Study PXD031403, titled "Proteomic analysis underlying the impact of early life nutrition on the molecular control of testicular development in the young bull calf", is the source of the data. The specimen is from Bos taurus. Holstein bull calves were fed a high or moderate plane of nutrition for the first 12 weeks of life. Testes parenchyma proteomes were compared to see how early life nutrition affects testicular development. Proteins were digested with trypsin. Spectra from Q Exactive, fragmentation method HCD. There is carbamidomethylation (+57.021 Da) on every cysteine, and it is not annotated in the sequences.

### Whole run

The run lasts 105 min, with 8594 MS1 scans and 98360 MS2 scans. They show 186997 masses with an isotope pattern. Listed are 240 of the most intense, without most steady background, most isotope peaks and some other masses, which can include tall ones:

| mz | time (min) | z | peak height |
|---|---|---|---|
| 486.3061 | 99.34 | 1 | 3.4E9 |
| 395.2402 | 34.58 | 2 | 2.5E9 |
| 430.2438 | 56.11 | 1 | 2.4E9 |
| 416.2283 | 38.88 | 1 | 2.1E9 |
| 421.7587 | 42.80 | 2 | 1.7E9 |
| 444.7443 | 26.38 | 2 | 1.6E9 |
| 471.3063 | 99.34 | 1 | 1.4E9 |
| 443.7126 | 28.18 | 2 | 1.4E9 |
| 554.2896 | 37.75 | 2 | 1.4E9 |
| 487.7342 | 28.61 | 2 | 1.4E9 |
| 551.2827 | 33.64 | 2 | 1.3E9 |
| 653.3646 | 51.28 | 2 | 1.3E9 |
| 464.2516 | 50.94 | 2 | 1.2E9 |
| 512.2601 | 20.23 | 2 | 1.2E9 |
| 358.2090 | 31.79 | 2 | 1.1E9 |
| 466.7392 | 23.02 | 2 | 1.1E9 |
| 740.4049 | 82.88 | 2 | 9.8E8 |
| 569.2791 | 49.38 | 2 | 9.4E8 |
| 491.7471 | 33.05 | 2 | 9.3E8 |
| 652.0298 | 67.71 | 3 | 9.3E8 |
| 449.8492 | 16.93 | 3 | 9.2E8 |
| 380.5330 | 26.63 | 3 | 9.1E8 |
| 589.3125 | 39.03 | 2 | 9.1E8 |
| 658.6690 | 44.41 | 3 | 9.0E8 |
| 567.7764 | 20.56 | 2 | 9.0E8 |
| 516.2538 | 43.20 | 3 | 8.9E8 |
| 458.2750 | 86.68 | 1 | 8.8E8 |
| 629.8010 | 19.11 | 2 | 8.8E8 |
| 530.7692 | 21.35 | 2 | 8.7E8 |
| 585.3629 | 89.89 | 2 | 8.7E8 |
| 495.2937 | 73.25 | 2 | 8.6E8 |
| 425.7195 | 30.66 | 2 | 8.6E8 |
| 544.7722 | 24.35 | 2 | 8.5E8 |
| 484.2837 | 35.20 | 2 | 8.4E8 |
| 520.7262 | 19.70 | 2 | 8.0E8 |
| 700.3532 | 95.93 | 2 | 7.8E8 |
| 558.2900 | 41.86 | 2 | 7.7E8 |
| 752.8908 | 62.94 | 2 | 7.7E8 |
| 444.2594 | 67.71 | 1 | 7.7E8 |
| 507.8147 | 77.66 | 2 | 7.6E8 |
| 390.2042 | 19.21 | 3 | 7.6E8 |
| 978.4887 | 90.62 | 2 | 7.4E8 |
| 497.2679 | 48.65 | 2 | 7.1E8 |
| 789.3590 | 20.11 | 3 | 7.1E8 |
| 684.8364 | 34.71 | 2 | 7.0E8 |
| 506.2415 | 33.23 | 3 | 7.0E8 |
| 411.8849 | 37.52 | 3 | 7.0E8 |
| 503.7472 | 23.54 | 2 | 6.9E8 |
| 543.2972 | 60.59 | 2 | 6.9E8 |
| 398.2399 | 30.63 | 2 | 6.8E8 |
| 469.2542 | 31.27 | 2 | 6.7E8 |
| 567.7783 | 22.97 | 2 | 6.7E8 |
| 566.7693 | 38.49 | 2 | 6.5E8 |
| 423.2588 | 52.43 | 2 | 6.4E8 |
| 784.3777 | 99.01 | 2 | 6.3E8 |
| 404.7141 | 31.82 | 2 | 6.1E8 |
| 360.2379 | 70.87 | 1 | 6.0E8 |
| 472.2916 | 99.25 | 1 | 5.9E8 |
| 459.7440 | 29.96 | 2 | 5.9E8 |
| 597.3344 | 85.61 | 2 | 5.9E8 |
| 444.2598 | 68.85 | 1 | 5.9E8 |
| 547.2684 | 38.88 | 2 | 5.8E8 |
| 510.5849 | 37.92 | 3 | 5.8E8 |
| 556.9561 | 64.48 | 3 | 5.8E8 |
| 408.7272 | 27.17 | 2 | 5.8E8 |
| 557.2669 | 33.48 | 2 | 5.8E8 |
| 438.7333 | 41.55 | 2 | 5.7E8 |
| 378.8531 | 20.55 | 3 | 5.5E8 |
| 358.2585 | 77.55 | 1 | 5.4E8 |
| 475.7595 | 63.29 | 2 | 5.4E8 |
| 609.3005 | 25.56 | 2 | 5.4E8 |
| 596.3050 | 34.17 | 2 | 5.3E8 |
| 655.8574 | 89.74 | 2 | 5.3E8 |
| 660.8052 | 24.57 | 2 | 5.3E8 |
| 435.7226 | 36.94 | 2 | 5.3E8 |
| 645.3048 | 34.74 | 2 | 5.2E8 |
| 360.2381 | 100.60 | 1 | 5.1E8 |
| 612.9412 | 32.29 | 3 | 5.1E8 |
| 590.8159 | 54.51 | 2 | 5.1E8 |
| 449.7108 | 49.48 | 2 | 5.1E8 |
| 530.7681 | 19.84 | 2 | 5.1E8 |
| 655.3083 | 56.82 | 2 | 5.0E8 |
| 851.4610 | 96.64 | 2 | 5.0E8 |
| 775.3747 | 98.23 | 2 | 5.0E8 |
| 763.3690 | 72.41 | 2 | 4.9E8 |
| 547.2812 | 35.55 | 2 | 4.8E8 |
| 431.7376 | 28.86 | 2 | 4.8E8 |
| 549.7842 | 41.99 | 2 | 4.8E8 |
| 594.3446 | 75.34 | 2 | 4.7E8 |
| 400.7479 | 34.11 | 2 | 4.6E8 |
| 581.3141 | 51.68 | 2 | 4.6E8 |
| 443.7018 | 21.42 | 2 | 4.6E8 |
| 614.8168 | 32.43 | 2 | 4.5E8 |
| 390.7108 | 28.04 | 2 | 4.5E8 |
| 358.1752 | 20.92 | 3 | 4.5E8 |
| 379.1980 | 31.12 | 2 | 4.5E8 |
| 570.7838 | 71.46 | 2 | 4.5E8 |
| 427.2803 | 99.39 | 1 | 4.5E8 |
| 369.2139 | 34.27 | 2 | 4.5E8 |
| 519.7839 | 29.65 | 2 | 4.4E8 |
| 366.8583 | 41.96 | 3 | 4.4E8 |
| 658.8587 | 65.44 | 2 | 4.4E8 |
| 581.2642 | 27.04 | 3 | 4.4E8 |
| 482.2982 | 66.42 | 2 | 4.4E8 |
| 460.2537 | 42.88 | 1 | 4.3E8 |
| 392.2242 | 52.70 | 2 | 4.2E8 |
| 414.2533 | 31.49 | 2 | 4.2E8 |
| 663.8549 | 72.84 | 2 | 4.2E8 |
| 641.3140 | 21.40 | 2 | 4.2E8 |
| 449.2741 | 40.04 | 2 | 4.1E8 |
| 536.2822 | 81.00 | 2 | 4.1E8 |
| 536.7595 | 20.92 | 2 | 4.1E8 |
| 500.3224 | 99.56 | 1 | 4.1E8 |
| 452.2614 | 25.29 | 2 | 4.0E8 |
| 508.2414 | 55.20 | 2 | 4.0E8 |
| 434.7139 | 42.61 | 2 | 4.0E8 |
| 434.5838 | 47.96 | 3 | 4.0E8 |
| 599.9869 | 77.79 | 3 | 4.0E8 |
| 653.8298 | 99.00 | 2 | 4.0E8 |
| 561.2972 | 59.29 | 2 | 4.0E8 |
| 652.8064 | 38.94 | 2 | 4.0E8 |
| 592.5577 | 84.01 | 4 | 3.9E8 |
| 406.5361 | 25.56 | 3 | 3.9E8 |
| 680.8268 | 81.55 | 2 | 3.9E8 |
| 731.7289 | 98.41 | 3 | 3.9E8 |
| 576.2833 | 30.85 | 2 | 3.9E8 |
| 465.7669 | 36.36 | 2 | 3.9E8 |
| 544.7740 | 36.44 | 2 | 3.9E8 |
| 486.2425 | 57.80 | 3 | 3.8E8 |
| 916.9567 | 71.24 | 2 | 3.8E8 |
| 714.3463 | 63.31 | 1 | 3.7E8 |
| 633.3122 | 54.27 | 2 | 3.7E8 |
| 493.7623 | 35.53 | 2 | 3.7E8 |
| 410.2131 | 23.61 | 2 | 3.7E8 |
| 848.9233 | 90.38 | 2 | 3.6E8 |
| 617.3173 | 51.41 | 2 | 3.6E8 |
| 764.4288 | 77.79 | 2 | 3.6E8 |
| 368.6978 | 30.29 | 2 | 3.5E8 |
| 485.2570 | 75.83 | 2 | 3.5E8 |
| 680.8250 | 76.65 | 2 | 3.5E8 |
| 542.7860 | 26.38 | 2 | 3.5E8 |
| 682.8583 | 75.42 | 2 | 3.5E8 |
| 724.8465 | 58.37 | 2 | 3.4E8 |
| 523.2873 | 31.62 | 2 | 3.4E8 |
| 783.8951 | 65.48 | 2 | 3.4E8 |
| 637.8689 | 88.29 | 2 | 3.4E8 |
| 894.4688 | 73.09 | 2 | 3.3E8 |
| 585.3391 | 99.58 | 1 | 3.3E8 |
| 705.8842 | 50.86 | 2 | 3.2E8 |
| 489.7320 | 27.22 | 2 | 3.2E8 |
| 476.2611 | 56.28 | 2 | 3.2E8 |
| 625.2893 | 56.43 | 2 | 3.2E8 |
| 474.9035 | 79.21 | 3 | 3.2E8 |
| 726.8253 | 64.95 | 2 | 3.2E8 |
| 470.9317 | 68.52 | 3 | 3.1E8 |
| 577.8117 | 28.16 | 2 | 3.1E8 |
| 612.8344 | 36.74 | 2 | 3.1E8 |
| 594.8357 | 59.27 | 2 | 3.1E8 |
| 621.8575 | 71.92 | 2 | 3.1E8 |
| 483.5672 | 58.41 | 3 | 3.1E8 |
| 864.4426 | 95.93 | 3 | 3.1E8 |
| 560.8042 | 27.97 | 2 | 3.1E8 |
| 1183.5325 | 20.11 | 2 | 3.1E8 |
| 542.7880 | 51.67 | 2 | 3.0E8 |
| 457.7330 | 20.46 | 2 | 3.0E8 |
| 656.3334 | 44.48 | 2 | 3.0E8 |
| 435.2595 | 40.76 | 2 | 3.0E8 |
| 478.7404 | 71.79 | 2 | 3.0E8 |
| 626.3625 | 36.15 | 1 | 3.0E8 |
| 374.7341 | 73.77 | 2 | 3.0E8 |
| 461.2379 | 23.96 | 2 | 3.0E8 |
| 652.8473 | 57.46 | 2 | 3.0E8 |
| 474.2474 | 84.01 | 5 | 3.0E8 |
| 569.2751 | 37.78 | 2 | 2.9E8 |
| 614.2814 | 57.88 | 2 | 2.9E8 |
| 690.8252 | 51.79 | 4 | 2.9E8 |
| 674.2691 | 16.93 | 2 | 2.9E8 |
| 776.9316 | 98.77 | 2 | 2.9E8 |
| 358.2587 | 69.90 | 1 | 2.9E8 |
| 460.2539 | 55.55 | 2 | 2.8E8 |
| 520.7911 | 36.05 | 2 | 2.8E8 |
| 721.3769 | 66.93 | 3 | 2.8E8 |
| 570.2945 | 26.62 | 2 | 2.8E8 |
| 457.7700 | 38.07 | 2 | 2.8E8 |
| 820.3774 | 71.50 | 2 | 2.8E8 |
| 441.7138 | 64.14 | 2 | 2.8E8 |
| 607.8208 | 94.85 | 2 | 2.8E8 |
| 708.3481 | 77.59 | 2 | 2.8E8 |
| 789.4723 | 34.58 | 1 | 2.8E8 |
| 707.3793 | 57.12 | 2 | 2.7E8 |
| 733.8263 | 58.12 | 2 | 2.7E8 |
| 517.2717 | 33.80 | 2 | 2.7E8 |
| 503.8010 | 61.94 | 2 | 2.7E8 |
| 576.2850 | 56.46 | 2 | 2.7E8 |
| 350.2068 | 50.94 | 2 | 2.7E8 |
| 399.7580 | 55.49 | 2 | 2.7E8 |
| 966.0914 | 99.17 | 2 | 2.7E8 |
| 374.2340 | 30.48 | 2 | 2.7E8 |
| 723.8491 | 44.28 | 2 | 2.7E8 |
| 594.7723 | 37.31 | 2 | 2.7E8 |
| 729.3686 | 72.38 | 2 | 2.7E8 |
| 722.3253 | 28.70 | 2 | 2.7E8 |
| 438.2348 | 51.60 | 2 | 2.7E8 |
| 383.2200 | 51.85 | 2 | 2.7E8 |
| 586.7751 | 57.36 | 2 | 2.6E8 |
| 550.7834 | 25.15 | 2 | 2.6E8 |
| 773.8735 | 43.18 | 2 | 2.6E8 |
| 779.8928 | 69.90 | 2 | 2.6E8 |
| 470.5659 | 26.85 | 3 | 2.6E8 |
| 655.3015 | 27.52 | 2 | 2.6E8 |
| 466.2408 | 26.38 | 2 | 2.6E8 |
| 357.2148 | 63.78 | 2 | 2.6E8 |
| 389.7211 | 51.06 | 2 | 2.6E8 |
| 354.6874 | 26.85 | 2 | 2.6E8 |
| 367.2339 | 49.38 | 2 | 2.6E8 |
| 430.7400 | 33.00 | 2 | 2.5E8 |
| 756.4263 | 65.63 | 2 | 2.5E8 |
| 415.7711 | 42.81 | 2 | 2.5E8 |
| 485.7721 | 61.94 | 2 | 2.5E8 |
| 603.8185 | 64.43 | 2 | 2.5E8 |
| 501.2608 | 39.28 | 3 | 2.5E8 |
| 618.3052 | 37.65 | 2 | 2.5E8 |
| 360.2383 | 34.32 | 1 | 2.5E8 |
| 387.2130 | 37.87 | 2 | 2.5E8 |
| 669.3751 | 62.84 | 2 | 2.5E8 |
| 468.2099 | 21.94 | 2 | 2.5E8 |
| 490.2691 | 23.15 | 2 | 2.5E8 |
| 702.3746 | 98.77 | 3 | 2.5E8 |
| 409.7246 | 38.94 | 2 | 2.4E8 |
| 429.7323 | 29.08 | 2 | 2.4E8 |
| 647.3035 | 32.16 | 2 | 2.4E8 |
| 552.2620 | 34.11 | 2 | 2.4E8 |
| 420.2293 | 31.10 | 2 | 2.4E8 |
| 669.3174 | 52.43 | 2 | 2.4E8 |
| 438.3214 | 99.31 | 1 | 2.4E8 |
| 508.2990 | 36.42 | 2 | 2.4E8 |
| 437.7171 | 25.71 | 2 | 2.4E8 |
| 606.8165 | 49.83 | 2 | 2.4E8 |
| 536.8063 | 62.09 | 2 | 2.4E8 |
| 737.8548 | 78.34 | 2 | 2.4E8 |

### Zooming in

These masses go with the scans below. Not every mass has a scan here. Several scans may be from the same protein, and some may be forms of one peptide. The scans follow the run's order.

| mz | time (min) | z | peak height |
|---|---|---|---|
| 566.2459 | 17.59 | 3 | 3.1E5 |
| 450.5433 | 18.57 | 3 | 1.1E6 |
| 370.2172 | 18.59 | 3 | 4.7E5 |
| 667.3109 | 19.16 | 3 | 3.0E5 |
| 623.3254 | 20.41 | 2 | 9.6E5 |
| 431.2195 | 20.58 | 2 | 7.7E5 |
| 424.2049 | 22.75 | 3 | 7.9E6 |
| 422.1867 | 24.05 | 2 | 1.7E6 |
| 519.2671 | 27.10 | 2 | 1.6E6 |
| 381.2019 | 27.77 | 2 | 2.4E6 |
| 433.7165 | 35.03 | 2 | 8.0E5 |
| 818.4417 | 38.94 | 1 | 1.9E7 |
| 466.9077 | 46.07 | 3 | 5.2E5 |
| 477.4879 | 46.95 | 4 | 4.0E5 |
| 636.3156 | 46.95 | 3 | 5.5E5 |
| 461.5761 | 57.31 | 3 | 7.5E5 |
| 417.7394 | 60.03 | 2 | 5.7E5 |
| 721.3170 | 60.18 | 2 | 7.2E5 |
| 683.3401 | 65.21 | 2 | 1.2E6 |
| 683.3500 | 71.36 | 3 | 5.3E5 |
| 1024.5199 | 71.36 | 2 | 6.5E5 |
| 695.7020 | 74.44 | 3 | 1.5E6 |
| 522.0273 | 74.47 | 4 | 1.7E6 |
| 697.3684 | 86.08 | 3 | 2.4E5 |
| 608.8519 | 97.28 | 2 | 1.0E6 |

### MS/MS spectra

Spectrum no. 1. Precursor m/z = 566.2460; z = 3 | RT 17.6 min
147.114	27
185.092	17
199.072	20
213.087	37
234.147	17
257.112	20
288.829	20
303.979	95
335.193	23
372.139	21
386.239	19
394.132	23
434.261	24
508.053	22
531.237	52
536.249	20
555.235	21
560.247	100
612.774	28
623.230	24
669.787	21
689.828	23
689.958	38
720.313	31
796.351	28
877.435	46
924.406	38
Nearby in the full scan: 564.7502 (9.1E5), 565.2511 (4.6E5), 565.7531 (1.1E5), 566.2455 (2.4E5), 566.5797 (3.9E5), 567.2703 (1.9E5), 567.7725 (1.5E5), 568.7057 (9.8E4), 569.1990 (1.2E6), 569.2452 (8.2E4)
Candidates, best first:
#1 QETNYHQDSCVTSK, firm
What each peak is: 147.114 -> y_1 | 234.147 -> y_2 | 335.193 -> y_3 | 434.261 -> y_4 | 796.351 -> y_7 | 924.406 -> y_8 | 531.237 -> y_9++ | 612.774 -> y_10++ | 669.787 -> y_11++ | 720.313 -> y_12++ | 623.230 -> b_10-H2O++ | 560.247 -> prec-H2O+++

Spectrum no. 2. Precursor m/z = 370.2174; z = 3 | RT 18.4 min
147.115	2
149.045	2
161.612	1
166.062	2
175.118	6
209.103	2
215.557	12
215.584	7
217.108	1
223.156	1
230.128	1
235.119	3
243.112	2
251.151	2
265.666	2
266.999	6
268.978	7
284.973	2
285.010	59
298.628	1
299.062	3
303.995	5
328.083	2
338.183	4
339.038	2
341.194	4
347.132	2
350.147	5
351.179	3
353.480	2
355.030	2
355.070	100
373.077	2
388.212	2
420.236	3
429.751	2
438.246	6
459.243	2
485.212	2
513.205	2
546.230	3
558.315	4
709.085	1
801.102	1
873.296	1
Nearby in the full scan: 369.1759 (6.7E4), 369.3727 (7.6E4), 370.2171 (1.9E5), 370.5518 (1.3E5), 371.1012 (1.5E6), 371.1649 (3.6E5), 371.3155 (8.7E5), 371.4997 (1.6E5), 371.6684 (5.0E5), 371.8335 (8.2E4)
Candidates, best first: no reliable match

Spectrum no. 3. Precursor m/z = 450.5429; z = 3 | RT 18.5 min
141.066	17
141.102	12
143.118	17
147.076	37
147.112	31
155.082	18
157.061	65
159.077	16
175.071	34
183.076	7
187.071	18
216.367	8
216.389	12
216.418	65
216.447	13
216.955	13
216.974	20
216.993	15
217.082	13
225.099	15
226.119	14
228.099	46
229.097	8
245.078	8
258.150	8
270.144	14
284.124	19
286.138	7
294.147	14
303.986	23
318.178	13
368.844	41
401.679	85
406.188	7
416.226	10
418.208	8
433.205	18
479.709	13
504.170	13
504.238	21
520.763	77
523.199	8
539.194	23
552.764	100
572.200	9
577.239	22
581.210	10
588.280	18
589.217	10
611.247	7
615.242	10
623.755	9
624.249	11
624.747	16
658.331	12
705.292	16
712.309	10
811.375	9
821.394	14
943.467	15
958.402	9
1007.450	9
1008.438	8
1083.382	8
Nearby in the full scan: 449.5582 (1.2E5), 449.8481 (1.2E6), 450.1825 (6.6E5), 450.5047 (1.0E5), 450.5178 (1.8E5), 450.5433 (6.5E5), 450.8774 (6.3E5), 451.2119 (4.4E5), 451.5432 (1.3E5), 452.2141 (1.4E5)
Candidates, best first:
#1 SSAPGEYHQVM[Oxidation]K, firm
What each peak is: 147.112 -> y_1 | 294.147 -> y_2 | 658.331 -> y_5 | 821.394 -> y_6 | 1007.450 -> y_8 | 504.238 -> y_8++ | 552.764 -> y_9++ | 368.844 -> y_9+++ | 588.280 -> y_10++ | 175.071 -> b_2 | 943.467 -> y_8-CH4SO | 520.763 -> y_9-CH4SO++ | 157.061 -> b_2-H2O | 228.099 -> b_3-H2O | 147.076 -> a_2 | 226.119 -> int. APG | 284.124 -> int. PGE

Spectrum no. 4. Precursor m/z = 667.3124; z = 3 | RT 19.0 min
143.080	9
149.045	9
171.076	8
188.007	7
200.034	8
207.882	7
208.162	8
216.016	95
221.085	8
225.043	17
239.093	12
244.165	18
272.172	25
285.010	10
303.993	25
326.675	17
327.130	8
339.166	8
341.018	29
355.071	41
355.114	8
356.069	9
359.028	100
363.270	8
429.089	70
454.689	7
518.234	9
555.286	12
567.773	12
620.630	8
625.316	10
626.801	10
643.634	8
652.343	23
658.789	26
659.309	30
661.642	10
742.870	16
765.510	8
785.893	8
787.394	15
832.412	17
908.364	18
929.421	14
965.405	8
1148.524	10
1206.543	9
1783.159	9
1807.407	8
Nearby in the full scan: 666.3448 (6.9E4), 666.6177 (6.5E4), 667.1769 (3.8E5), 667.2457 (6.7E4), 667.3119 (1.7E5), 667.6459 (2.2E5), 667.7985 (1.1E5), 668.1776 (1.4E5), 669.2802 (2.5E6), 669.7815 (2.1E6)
Candidates, best first:
#1 AAGDDSPHRQPSEPPGEPR, good
What each peak is: 272.172 -> y_2 | 555.286 -> y_5 | 652.343 -> y_6 | 326.675 -> y_6++ | 625.316 -> y_11++ | 785.893 -> y_14++ | 929.421 -> y_17++ | 643.634 -> y_18+++ | 143.080 -> b_2 | 518.234 -> b_10++ | 661.642 -> prec-NH3+++

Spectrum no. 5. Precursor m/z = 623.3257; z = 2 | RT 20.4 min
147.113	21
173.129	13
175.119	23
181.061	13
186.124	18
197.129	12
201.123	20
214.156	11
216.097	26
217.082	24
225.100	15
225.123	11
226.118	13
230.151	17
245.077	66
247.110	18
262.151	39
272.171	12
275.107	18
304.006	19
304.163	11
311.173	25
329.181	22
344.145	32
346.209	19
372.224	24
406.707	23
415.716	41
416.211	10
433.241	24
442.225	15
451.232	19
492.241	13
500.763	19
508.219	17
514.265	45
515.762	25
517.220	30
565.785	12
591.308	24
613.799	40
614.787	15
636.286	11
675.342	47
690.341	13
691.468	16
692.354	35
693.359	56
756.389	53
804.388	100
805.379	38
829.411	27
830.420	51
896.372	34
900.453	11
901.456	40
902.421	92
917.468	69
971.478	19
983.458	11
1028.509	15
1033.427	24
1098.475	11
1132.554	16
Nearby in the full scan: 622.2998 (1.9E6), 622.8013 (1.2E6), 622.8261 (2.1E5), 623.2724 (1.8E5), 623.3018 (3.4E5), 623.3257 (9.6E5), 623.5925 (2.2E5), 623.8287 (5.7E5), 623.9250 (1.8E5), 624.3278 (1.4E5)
Candidates, best first:
#1 LSQIENQSAQK, firm
What each peak is: 147.113 -> y_1 | 346.209 -> y_3 | 433.241 -> y_4 | 675.342 -> y_6 | 804.388 -> y_7 | 917.468 -> y_8 | 1132.554 -> y_10 | 201.123 -> b_2 | 329.181 -> b_3 | 900.453 -> b_8 | 971.478 -> b_9 | 416.211 -> y_4-NH3 | 1028.509 -> y_9-NH3 | 514.265 -> y_9-H2O++ | 311.173 -> b_3-H2O | 173.129 -> a_2

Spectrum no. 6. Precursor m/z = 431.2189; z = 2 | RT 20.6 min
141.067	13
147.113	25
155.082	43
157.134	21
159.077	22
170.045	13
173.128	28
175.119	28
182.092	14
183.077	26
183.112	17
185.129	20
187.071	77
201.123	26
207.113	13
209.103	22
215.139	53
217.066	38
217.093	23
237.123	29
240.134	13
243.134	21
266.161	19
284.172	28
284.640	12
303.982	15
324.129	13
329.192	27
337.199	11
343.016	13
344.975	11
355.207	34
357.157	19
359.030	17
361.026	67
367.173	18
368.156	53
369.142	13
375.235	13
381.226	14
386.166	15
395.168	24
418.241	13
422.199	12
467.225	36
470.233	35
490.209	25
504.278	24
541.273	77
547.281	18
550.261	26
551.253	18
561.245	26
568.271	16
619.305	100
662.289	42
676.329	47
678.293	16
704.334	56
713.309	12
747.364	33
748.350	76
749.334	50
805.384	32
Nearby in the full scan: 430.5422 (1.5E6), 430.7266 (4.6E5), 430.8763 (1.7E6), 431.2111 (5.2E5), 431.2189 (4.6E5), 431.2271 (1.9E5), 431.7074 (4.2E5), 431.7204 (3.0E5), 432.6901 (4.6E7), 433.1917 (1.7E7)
Candidates, best first:
#1 IEDEVTR, firm
What each peak is: 175.119 -> y_1 | 375.235 -> y_3 | 504.278 -> y_4 | 619.305 -> y_5 | 748.350 -> y_6 | 243.134 -> b_2 | 215.139 -> a_2
Probable second peptide in the scan: QAGEVTYADAHK, 3+, precursor 430.54. Ions: 147.113 -> y_1 | 284.172 -> y_2 | 355.207 -> y_3 | 386.166 -> b_4 | 470.233 -> y_4 | 541.273 -> y_5 | 704.334 -> y_6 | 805.384 -> y_7

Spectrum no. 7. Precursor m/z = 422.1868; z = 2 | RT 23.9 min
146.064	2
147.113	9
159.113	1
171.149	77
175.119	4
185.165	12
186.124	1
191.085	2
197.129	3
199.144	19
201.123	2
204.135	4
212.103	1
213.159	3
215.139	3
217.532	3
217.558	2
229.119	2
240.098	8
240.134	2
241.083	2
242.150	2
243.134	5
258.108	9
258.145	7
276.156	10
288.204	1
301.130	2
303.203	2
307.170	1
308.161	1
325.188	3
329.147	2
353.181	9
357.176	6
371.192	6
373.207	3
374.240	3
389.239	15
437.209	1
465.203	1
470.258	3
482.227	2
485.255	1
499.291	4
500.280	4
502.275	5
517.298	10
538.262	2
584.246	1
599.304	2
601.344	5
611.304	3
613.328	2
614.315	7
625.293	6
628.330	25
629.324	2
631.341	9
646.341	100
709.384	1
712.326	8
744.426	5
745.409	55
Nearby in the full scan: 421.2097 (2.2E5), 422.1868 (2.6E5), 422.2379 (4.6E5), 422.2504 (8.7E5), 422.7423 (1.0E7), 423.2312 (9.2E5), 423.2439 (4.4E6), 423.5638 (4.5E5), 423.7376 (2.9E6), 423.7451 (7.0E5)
Candidates, best first:
#1 MSSTFDR, good
What each peak is: 175.119 -> y_1 | 538.262 -> y_4 | 625.293 -> y_5 | 712.326 -> y_6 | 191.085 -> a_2

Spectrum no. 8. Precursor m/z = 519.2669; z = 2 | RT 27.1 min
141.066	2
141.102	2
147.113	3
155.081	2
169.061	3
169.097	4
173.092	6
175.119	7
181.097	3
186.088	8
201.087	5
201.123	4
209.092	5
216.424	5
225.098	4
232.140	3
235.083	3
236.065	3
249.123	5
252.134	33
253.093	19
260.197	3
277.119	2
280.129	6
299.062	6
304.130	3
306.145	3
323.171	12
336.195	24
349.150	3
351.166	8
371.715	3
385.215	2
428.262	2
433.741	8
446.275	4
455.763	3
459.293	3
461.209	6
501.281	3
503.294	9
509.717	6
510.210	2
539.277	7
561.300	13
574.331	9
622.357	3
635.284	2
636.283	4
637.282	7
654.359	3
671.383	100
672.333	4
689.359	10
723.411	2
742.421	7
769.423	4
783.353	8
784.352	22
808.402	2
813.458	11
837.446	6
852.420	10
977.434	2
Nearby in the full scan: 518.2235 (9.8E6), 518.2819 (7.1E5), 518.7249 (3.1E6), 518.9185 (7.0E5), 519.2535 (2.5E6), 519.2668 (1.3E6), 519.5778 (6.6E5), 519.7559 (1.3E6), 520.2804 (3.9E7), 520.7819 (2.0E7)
Candidates, best first:
#1 AENTYAQIK, good
What each peak is: 147.113 -> y_1 | 260.197 -> y_2 | 459.293 -> y_4 | 622.357 -> y_5 | 837.446 -> y_7 | 201.087 -> b_2 | 173.092 -> a_2

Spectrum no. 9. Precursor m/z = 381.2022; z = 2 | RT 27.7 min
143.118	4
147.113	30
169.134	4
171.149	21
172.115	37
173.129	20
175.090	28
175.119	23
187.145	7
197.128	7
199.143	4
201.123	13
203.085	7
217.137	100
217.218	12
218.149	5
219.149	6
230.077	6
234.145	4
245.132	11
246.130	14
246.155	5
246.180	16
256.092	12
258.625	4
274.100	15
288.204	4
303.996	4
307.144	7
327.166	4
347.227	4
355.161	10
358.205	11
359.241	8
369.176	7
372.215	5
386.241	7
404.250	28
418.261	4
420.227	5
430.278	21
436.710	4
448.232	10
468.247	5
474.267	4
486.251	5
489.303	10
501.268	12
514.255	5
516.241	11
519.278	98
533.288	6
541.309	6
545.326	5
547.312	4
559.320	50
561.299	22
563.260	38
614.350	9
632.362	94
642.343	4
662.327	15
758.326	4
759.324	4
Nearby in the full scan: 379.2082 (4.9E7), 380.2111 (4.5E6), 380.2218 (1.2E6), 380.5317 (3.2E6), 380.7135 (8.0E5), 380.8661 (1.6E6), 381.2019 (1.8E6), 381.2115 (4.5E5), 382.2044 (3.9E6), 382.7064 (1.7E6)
Candidates, best first:
#1 AMEALAR, firm
What each peak is: 175.119 -> y_1 | 246.155 -> y_2 | 359.241 -> y_3 | 430.278 -> y_4 | 559.320 -> y_5 | 203.085 -> b_2 | 541.309 -> y_5-H2O | 175.090 -> a_2

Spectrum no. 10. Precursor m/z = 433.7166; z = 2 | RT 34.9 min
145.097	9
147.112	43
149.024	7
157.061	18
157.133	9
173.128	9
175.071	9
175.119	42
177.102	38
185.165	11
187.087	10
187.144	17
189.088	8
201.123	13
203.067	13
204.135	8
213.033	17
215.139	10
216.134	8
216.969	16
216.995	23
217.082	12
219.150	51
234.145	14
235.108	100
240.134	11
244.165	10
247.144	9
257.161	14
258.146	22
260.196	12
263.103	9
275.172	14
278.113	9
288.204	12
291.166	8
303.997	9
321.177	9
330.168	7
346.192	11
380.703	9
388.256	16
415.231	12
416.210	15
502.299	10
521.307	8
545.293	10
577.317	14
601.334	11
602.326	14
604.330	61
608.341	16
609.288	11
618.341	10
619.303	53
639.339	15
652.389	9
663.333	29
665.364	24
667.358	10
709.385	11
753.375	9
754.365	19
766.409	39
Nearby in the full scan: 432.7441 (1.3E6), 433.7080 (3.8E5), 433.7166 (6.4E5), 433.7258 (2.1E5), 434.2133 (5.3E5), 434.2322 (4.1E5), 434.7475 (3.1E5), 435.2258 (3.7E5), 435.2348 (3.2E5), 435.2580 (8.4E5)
Candidates, best first:
#1 DFSELQK, good
What each peak is: 147.112 -> y_1 | 275.172 -> y_2 | 388.256 -> y_3 | 604.330 -> y_5 | 263.103 -> b_2 | 257.161 -> y_2-H2O | 258.146 -> y_2-NH3 | 235.108 -> a_2 | 330.168 -> int. SEL

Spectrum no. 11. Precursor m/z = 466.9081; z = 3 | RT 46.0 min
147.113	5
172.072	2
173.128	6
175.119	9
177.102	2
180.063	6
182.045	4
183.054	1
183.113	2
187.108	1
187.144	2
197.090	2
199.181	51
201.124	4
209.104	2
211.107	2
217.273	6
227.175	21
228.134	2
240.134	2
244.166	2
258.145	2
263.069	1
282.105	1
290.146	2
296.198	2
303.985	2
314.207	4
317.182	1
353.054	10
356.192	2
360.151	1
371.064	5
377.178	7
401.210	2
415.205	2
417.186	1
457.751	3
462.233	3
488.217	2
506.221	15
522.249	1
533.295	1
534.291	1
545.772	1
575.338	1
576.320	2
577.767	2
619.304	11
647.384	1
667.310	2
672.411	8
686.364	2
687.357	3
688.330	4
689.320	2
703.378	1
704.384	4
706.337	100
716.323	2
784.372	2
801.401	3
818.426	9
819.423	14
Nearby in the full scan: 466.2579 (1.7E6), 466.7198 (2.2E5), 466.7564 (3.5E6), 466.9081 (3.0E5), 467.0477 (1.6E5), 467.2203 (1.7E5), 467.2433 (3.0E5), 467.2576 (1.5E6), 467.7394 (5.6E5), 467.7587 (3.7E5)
Candidates, best first:
#1 ILEPAHAPFM[Oxidation]EK, good
What each peak is: 147.113 -> y_1 | 667.310 -> y_5 | 522.249 -> y_9++ | 227.175 -> b_2 | 258.145 -> y_2-H2O | 577.767 -> y_10-H2O++ | 199.181 -> a_2

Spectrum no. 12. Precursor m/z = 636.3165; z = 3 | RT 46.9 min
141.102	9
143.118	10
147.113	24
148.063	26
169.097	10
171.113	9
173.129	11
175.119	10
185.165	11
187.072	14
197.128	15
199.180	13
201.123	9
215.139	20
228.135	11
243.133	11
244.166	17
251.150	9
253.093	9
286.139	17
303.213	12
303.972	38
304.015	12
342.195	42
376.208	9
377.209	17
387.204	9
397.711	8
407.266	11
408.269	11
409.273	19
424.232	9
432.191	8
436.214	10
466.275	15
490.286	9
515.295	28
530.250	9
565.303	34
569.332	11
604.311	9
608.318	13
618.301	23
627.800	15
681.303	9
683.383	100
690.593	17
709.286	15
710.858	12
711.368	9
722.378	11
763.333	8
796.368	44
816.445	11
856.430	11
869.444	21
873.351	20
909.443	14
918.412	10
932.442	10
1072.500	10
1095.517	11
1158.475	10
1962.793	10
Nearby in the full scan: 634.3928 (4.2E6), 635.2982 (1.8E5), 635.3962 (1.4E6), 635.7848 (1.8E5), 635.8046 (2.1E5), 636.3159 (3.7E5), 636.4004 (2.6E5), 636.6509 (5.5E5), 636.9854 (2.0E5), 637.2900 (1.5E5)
Candidates, best first:
#1 VAHDLMEIEGEPAPDRK, firm
What each peak is: 147.113 -> y_1 | 303.213 -> y_2 | 515.295 -> y_4 | 683.383 -> y_6 | 342.195 -> y_6++ | 869.444 -> y_8 | 171.113 -> b_2 | 796.368 -> b_7 | 909.443 -> b_8 | 1095.517 -> b_10 | 397.711 -> y_7-H2O++ | 143.118 -> a_2

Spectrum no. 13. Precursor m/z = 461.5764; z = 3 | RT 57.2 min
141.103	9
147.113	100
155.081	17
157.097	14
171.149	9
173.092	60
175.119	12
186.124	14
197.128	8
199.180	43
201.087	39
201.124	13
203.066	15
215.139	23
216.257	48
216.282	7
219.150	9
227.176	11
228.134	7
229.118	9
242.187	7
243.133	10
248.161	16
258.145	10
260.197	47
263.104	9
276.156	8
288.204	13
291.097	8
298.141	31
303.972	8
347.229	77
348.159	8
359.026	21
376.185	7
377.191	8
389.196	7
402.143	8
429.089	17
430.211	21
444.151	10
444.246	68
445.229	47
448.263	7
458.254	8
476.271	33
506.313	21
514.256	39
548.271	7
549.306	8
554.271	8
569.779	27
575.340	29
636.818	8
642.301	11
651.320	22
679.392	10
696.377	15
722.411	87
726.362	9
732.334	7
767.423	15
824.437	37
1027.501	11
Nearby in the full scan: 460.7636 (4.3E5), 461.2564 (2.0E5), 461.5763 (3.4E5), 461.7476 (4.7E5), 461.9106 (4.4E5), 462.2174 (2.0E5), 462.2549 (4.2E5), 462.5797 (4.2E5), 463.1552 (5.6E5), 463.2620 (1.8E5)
Compared with scan 11, this peptide measures about 16.00 Da lighter. Recurring here: that scan's b_2 and y_1. Shifted by that mass, divided by the ion's charge: scan 11's y_5 to 651.320, y_9++ to 514.256.
Candidates, best first:
#1 ILEPAHAPFMEK, firm
What each peak is: 147.113 -> y_1 | 276.156 -> y_2 | 554.271 -> y_4 | 651.320 -> y_5 | 430.211 -> y_7++ | 1027.501 -> y_9 | 514.256 -> y_9++ | 227.176 -> b_2 | 258.145 -> y_2-H2O | 199.180 -> a_2 | 298.141 -> int. EPA | 377.191 -> int. PAHA

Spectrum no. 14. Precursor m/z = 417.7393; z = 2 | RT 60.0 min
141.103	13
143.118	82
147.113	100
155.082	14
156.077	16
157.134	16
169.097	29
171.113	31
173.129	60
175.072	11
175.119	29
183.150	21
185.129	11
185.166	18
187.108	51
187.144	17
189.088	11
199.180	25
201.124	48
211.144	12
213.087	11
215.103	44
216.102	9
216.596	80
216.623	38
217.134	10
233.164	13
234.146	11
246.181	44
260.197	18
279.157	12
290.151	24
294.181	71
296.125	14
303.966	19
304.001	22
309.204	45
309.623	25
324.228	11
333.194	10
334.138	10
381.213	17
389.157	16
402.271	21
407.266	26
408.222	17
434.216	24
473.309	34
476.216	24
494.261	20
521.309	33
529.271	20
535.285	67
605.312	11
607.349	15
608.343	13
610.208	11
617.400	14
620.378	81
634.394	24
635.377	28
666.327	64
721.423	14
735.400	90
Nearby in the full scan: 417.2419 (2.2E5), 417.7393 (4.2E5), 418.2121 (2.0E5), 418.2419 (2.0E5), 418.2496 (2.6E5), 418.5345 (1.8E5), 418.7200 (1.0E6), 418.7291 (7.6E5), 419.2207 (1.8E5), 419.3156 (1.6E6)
Candidates, best first:
#1 VDFAAALK, firm
What each peak is: 147.113 -> y_1 | 260.197 -> y_2 | 402.271 -> y_4 | 473.309 -> y_5 | 620.378 -> y_6 | 735.400 -> y_7 | 215.103 -> b_2 | 187.108 -> a_2 | 290.151 -> int. FAA | 334.138 -> int. DFA

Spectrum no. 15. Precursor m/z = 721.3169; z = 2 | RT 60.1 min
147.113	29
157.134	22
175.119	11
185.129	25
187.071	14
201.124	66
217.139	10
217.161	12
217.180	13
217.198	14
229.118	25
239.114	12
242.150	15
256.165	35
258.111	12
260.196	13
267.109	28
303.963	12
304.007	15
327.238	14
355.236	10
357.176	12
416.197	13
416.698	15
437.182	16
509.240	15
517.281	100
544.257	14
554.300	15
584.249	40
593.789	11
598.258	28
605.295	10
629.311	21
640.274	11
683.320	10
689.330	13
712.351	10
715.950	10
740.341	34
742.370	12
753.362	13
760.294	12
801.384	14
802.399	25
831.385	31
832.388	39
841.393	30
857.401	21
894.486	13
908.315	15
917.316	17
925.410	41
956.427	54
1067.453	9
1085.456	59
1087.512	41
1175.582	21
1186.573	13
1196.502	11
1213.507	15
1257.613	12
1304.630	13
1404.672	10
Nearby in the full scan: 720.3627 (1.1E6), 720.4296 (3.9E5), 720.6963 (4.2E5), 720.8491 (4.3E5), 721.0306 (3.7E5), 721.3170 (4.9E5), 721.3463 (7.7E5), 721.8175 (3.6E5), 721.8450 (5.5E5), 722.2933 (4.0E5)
Candidates, best first: unidentified

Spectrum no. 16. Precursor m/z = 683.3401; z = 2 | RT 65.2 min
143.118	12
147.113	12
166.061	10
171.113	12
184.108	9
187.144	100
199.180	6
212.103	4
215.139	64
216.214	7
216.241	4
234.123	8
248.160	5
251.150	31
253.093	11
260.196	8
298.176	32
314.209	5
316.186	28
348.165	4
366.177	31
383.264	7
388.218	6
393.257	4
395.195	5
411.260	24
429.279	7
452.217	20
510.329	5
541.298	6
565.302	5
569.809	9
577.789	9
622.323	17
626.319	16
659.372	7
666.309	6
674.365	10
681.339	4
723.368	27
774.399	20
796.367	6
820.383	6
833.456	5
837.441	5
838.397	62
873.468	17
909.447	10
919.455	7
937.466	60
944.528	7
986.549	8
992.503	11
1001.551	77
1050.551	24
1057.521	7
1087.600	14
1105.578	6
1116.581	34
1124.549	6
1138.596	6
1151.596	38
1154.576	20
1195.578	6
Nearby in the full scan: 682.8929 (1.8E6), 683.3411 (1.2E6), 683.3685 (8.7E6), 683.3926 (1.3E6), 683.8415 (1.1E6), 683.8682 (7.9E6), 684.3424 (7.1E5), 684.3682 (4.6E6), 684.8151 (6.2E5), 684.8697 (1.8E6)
Candidates, best first: unassigned
Part of the spectrum fits: TLTIVDTGIGM[Oxidation]TK, 2+, precursor 683.37. Ions: 147.113 -> y_1 | 215.139 -> b_2 | 248.160 -> y_2 | 316.186 -> b_3 | 395.195 -> y_3 | 452.217 -> y_4 | 565.302 -> y_5 | 622.323 -> y_6 | 723.368 -> y_7 | 838.397 -> y_8 | 937.466 -> y_9 | 1050.551 -> y_10 | 1151.596 -> y_11

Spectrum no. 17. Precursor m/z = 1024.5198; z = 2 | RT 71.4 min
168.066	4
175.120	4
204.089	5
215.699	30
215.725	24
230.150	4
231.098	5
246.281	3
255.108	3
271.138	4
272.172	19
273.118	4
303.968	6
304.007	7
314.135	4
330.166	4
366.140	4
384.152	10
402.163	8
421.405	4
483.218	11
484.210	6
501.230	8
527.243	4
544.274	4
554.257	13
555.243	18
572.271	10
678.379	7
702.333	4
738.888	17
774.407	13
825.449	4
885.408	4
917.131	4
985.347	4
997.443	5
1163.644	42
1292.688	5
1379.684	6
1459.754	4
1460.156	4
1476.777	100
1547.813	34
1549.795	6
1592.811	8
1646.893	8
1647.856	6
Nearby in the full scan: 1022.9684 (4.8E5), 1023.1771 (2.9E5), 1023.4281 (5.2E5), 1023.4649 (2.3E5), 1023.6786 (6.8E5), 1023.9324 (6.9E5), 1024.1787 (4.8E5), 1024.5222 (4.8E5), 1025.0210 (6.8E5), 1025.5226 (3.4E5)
Candidates, best first:
#1 GNTEVAPSEPQLFTTTVTR, firm
What each peak is: 175.120 -> y_1 | 678.379 -> y_6 | 825.449 -> y_7 | 1163.644 -> y_10 | 1292.688 -> y_11 | 1476.777 -> y_13 | 738.888 -> y_13++ | 1547.813 -> y_14 | 774.407 -> y_14++ | 1646.893 -> y_15 | 273.118 -> b_3 | 402.163 -> b_4 | 501.230 -> b_5 | 572.271 -> b_6 | 885.408 -> b_9 | 1459.754 -> y_13-NH3 | 255.108 -> b_3-H2O | 384.152 -> b_4-H2O | 483.218 -> b_5-H2O | 484.210 -> b_5-NH3 | 554.257 -> b_6-H2O | 555.243 -> b_6-NH3 | 544.274 -> a_6 | 231.098 -> int. TE | 314.135 -> int. PSE | 330.166 -> int. TEV

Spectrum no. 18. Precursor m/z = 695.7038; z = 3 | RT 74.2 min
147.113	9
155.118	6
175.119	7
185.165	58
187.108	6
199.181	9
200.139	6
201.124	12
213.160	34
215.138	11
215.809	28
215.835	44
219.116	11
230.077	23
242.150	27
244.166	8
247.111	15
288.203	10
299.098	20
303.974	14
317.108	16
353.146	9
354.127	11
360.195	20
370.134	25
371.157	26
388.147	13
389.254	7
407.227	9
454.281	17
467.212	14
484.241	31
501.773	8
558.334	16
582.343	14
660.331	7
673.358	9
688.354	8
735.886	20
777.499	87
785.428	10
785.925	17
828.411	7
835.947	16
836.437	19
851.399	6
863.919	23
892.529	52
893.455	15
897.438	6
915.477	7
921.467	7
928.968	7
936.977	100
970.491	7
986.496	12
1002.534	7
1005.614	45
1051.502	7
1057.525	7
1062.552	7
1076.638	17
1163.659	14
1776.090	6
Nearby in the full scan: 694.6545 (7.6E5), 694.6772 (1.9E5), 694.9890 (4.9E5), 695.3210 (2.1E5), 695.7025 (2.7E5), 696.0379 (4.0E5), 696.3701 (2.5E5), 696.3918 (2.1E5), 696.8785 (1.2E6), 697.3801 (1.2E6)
Candidates, best first:
#1 LVSDTVGQRVDEIDAAIQR, firm
What each peak is: 175.119 -> y_1 | 558.334 -> y_5 | 673.358 -> y_6 | 915.477 -> y_8 | 735.886 -> y_13++ | 785.428 -> y_14++ | 835.947 -> y_15++ | 893.455 -> y_16++ | 936.977 -> y_17++ | 986.496 -> y_18++ | 213.160 -> b_2 | 185.165 -> a_2 | 785.925 -> y_14++ isotope

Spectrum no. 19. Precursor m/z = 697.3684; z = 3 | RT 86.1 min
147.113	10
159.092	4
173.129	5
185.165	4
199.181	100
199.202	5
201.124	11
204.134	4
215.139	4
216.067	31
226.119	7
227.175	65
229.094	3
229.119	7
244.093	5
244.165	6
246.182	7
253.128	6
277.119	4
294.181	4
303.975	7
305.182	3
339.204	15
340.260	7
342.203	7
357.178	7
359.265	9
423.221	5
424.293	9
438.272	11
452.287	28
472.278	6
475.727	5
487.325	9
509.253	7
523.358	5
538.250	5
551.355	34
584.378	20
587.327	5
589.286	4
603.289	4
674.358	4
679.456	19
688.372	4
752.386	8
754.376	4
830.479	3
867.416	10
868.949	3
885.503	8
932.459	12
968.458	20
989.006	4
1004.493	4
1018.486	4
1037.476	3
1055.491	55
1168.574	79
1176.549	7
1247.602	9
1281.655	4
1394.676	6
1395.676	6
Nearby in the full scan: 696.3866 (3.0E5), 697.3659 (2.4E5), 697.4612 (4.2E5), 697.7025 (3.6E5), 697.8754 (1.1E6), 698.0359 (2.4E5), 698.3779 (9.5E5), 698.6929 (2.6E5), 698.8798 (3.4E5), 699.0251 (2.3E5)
Candidates, best first:
#1 ILGADLIFACGETEKPEVK, firm
What each peak is: 147.113 -> y_1 | 246.182 -> y_2 | 472.278 -> y_4 | 1176.549 -> y_10 | 1247.602 -> y_11 | 1394.676 -> y_12 | 754.376 -> y_13++ | 932.459 -> y_17++ | 989.006 -> y_18++ | 227.175 -> b_2 | 199.181 -> a_2 | 244.093 -> int. GAD | 342.203 -> int. DLI | 357.178 -> int. LGAD | 1395.676 -> y_12 isotope

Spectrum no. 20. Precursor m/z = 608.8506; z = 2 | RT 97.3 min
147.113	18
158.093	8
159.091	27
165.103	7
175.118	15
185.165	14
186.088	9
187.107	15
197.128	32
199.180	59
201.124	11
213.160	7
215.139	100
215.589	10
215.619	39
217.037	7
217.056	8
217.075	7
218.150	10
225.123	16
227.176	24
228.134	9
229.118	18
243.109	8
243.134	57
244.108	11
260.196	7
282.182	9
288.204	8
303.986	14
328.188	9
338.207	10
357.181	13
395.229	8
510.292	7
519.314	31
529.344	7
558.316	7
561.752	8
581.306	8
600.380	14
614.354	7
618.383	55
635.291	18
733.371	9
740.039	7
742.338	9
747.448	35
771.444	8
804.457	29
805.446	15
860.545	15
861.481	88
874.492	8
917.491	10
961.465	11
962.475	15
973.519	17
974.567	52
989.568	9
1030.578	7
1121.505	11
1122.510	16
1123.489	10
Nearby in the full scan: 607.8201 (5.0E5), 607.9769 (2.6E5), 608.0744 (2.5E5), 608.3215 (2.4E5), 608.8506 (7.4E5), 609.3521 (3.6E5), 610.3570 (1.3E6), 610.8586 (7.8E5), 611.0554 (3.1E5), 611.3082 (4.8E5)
Candidates, best first:
#1 ELLGWVSTLAK, firm
What each peak is: 147.113 -> y_1 | 218.150 -> y_2 | 519.314 -> y_5 | 618.383 -> y_6 | 804.457 -> y_7 | 861.481 -> y_8 | 974.567 -> y_9 | 243.134 -> b_2 | 201.124 -> y_2-NH3 | 225.123 -> b_2-H2O | 338.207 -> b_3-H2O | 395.229 -> b_4-H2O | 581.306 -> b_5-H2O | 215.139 -> a_2 | 187.107 -> int. VS | 199.180 -> int. LL-CO | 227.176 -> int. LL | 244.108 -> int. GW | 159.091 -> immonium W

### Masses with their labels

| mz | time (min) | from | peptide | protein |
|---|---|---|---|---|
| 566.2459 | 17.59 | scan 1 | QETNYHQDSCVTSK | MACF1 |
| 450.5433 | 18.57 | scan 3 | SSAPGEYHQVM[Oxidation]K | MACF1 |
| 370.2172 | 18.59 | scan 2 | unknown | - |
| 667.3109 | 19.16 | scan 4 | AAGDDSPHRQPSEPPGEPR | MYEF2 |
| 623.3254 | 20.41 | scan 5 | LSQIENQSAQK | MACF1 |
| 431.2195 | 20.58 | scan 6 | IEDEVTR | MACF1 |
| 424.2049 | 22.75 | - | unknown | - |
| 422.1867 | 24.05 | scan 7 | MSSTFDR | MYEF2 |
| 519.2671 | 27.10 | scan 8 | AENTYAQIK | MACF1 |
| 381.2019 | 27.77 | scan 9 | AMEALAR | GCN1 |
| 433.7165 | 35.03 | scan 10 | DFSELQK | MACF1 |
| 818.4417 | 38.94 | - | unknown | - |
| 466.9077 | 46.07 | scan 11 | ILEPAHAPFM[Oxidation]EK | MACF1 |
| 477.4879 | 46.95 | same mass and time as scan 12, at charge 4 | VAHDLMEIEGEPAPDRK | MACF1 |
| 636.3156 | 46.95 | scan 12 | VAHDLMEIEGEPAPDRK | MACF1 |
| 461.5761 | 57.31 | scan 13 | ILEPAHAPFMEK | MACF1 |
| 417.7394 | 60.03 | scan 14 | VDFAAALK | MACF1 |
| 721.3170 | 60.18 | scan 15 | unknown | - |
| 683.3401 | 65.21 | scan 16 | unknown | - |
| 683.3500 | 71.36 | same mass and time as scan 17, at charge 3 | GNTEVAPSEPQLFTTTVTR | LIMCH1 |
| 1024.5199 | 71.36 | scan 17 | GNTEVAPSEPQLFTTTVTR | LIMCH1 |
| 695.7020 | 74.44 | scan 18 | LVSDTVGQRVDEIDAAIQR | MACF1 |
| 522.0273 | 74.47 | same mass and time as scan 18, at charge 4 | LVSDTVGQRVDEIDAAIQR | MACF1 |
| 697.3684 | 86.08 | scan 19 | ILGADLIFACGETEKPEVK | MACF1 |
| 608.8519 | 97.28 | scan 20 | ELLGWVSTLAK | MACF1 |

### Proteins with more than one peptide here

- Scans 1, 3, 5, 6, 8, 10, 11, 12, 13, 14, 18, 19 and 20: 12 peptides of Microtubule actin crosslinking factor 1 (MACF1, A0AAA9S484). These scans cover residues 938-949, 1391-1401, 2638-2645, 2776-2786, 3082-3095, 3987-4003, 4230-4236, 5686-5704, 5897-5905, 6098-6116, 6980-6991 and 7154-7160 of its 7426 residues.
- Scans 4 and 7: 2 peptides of Myelin expression factor 2 (MYEF2, A0A3Q1LY89). These scans cover residues 12-30 and 480-486 of its 600 residues.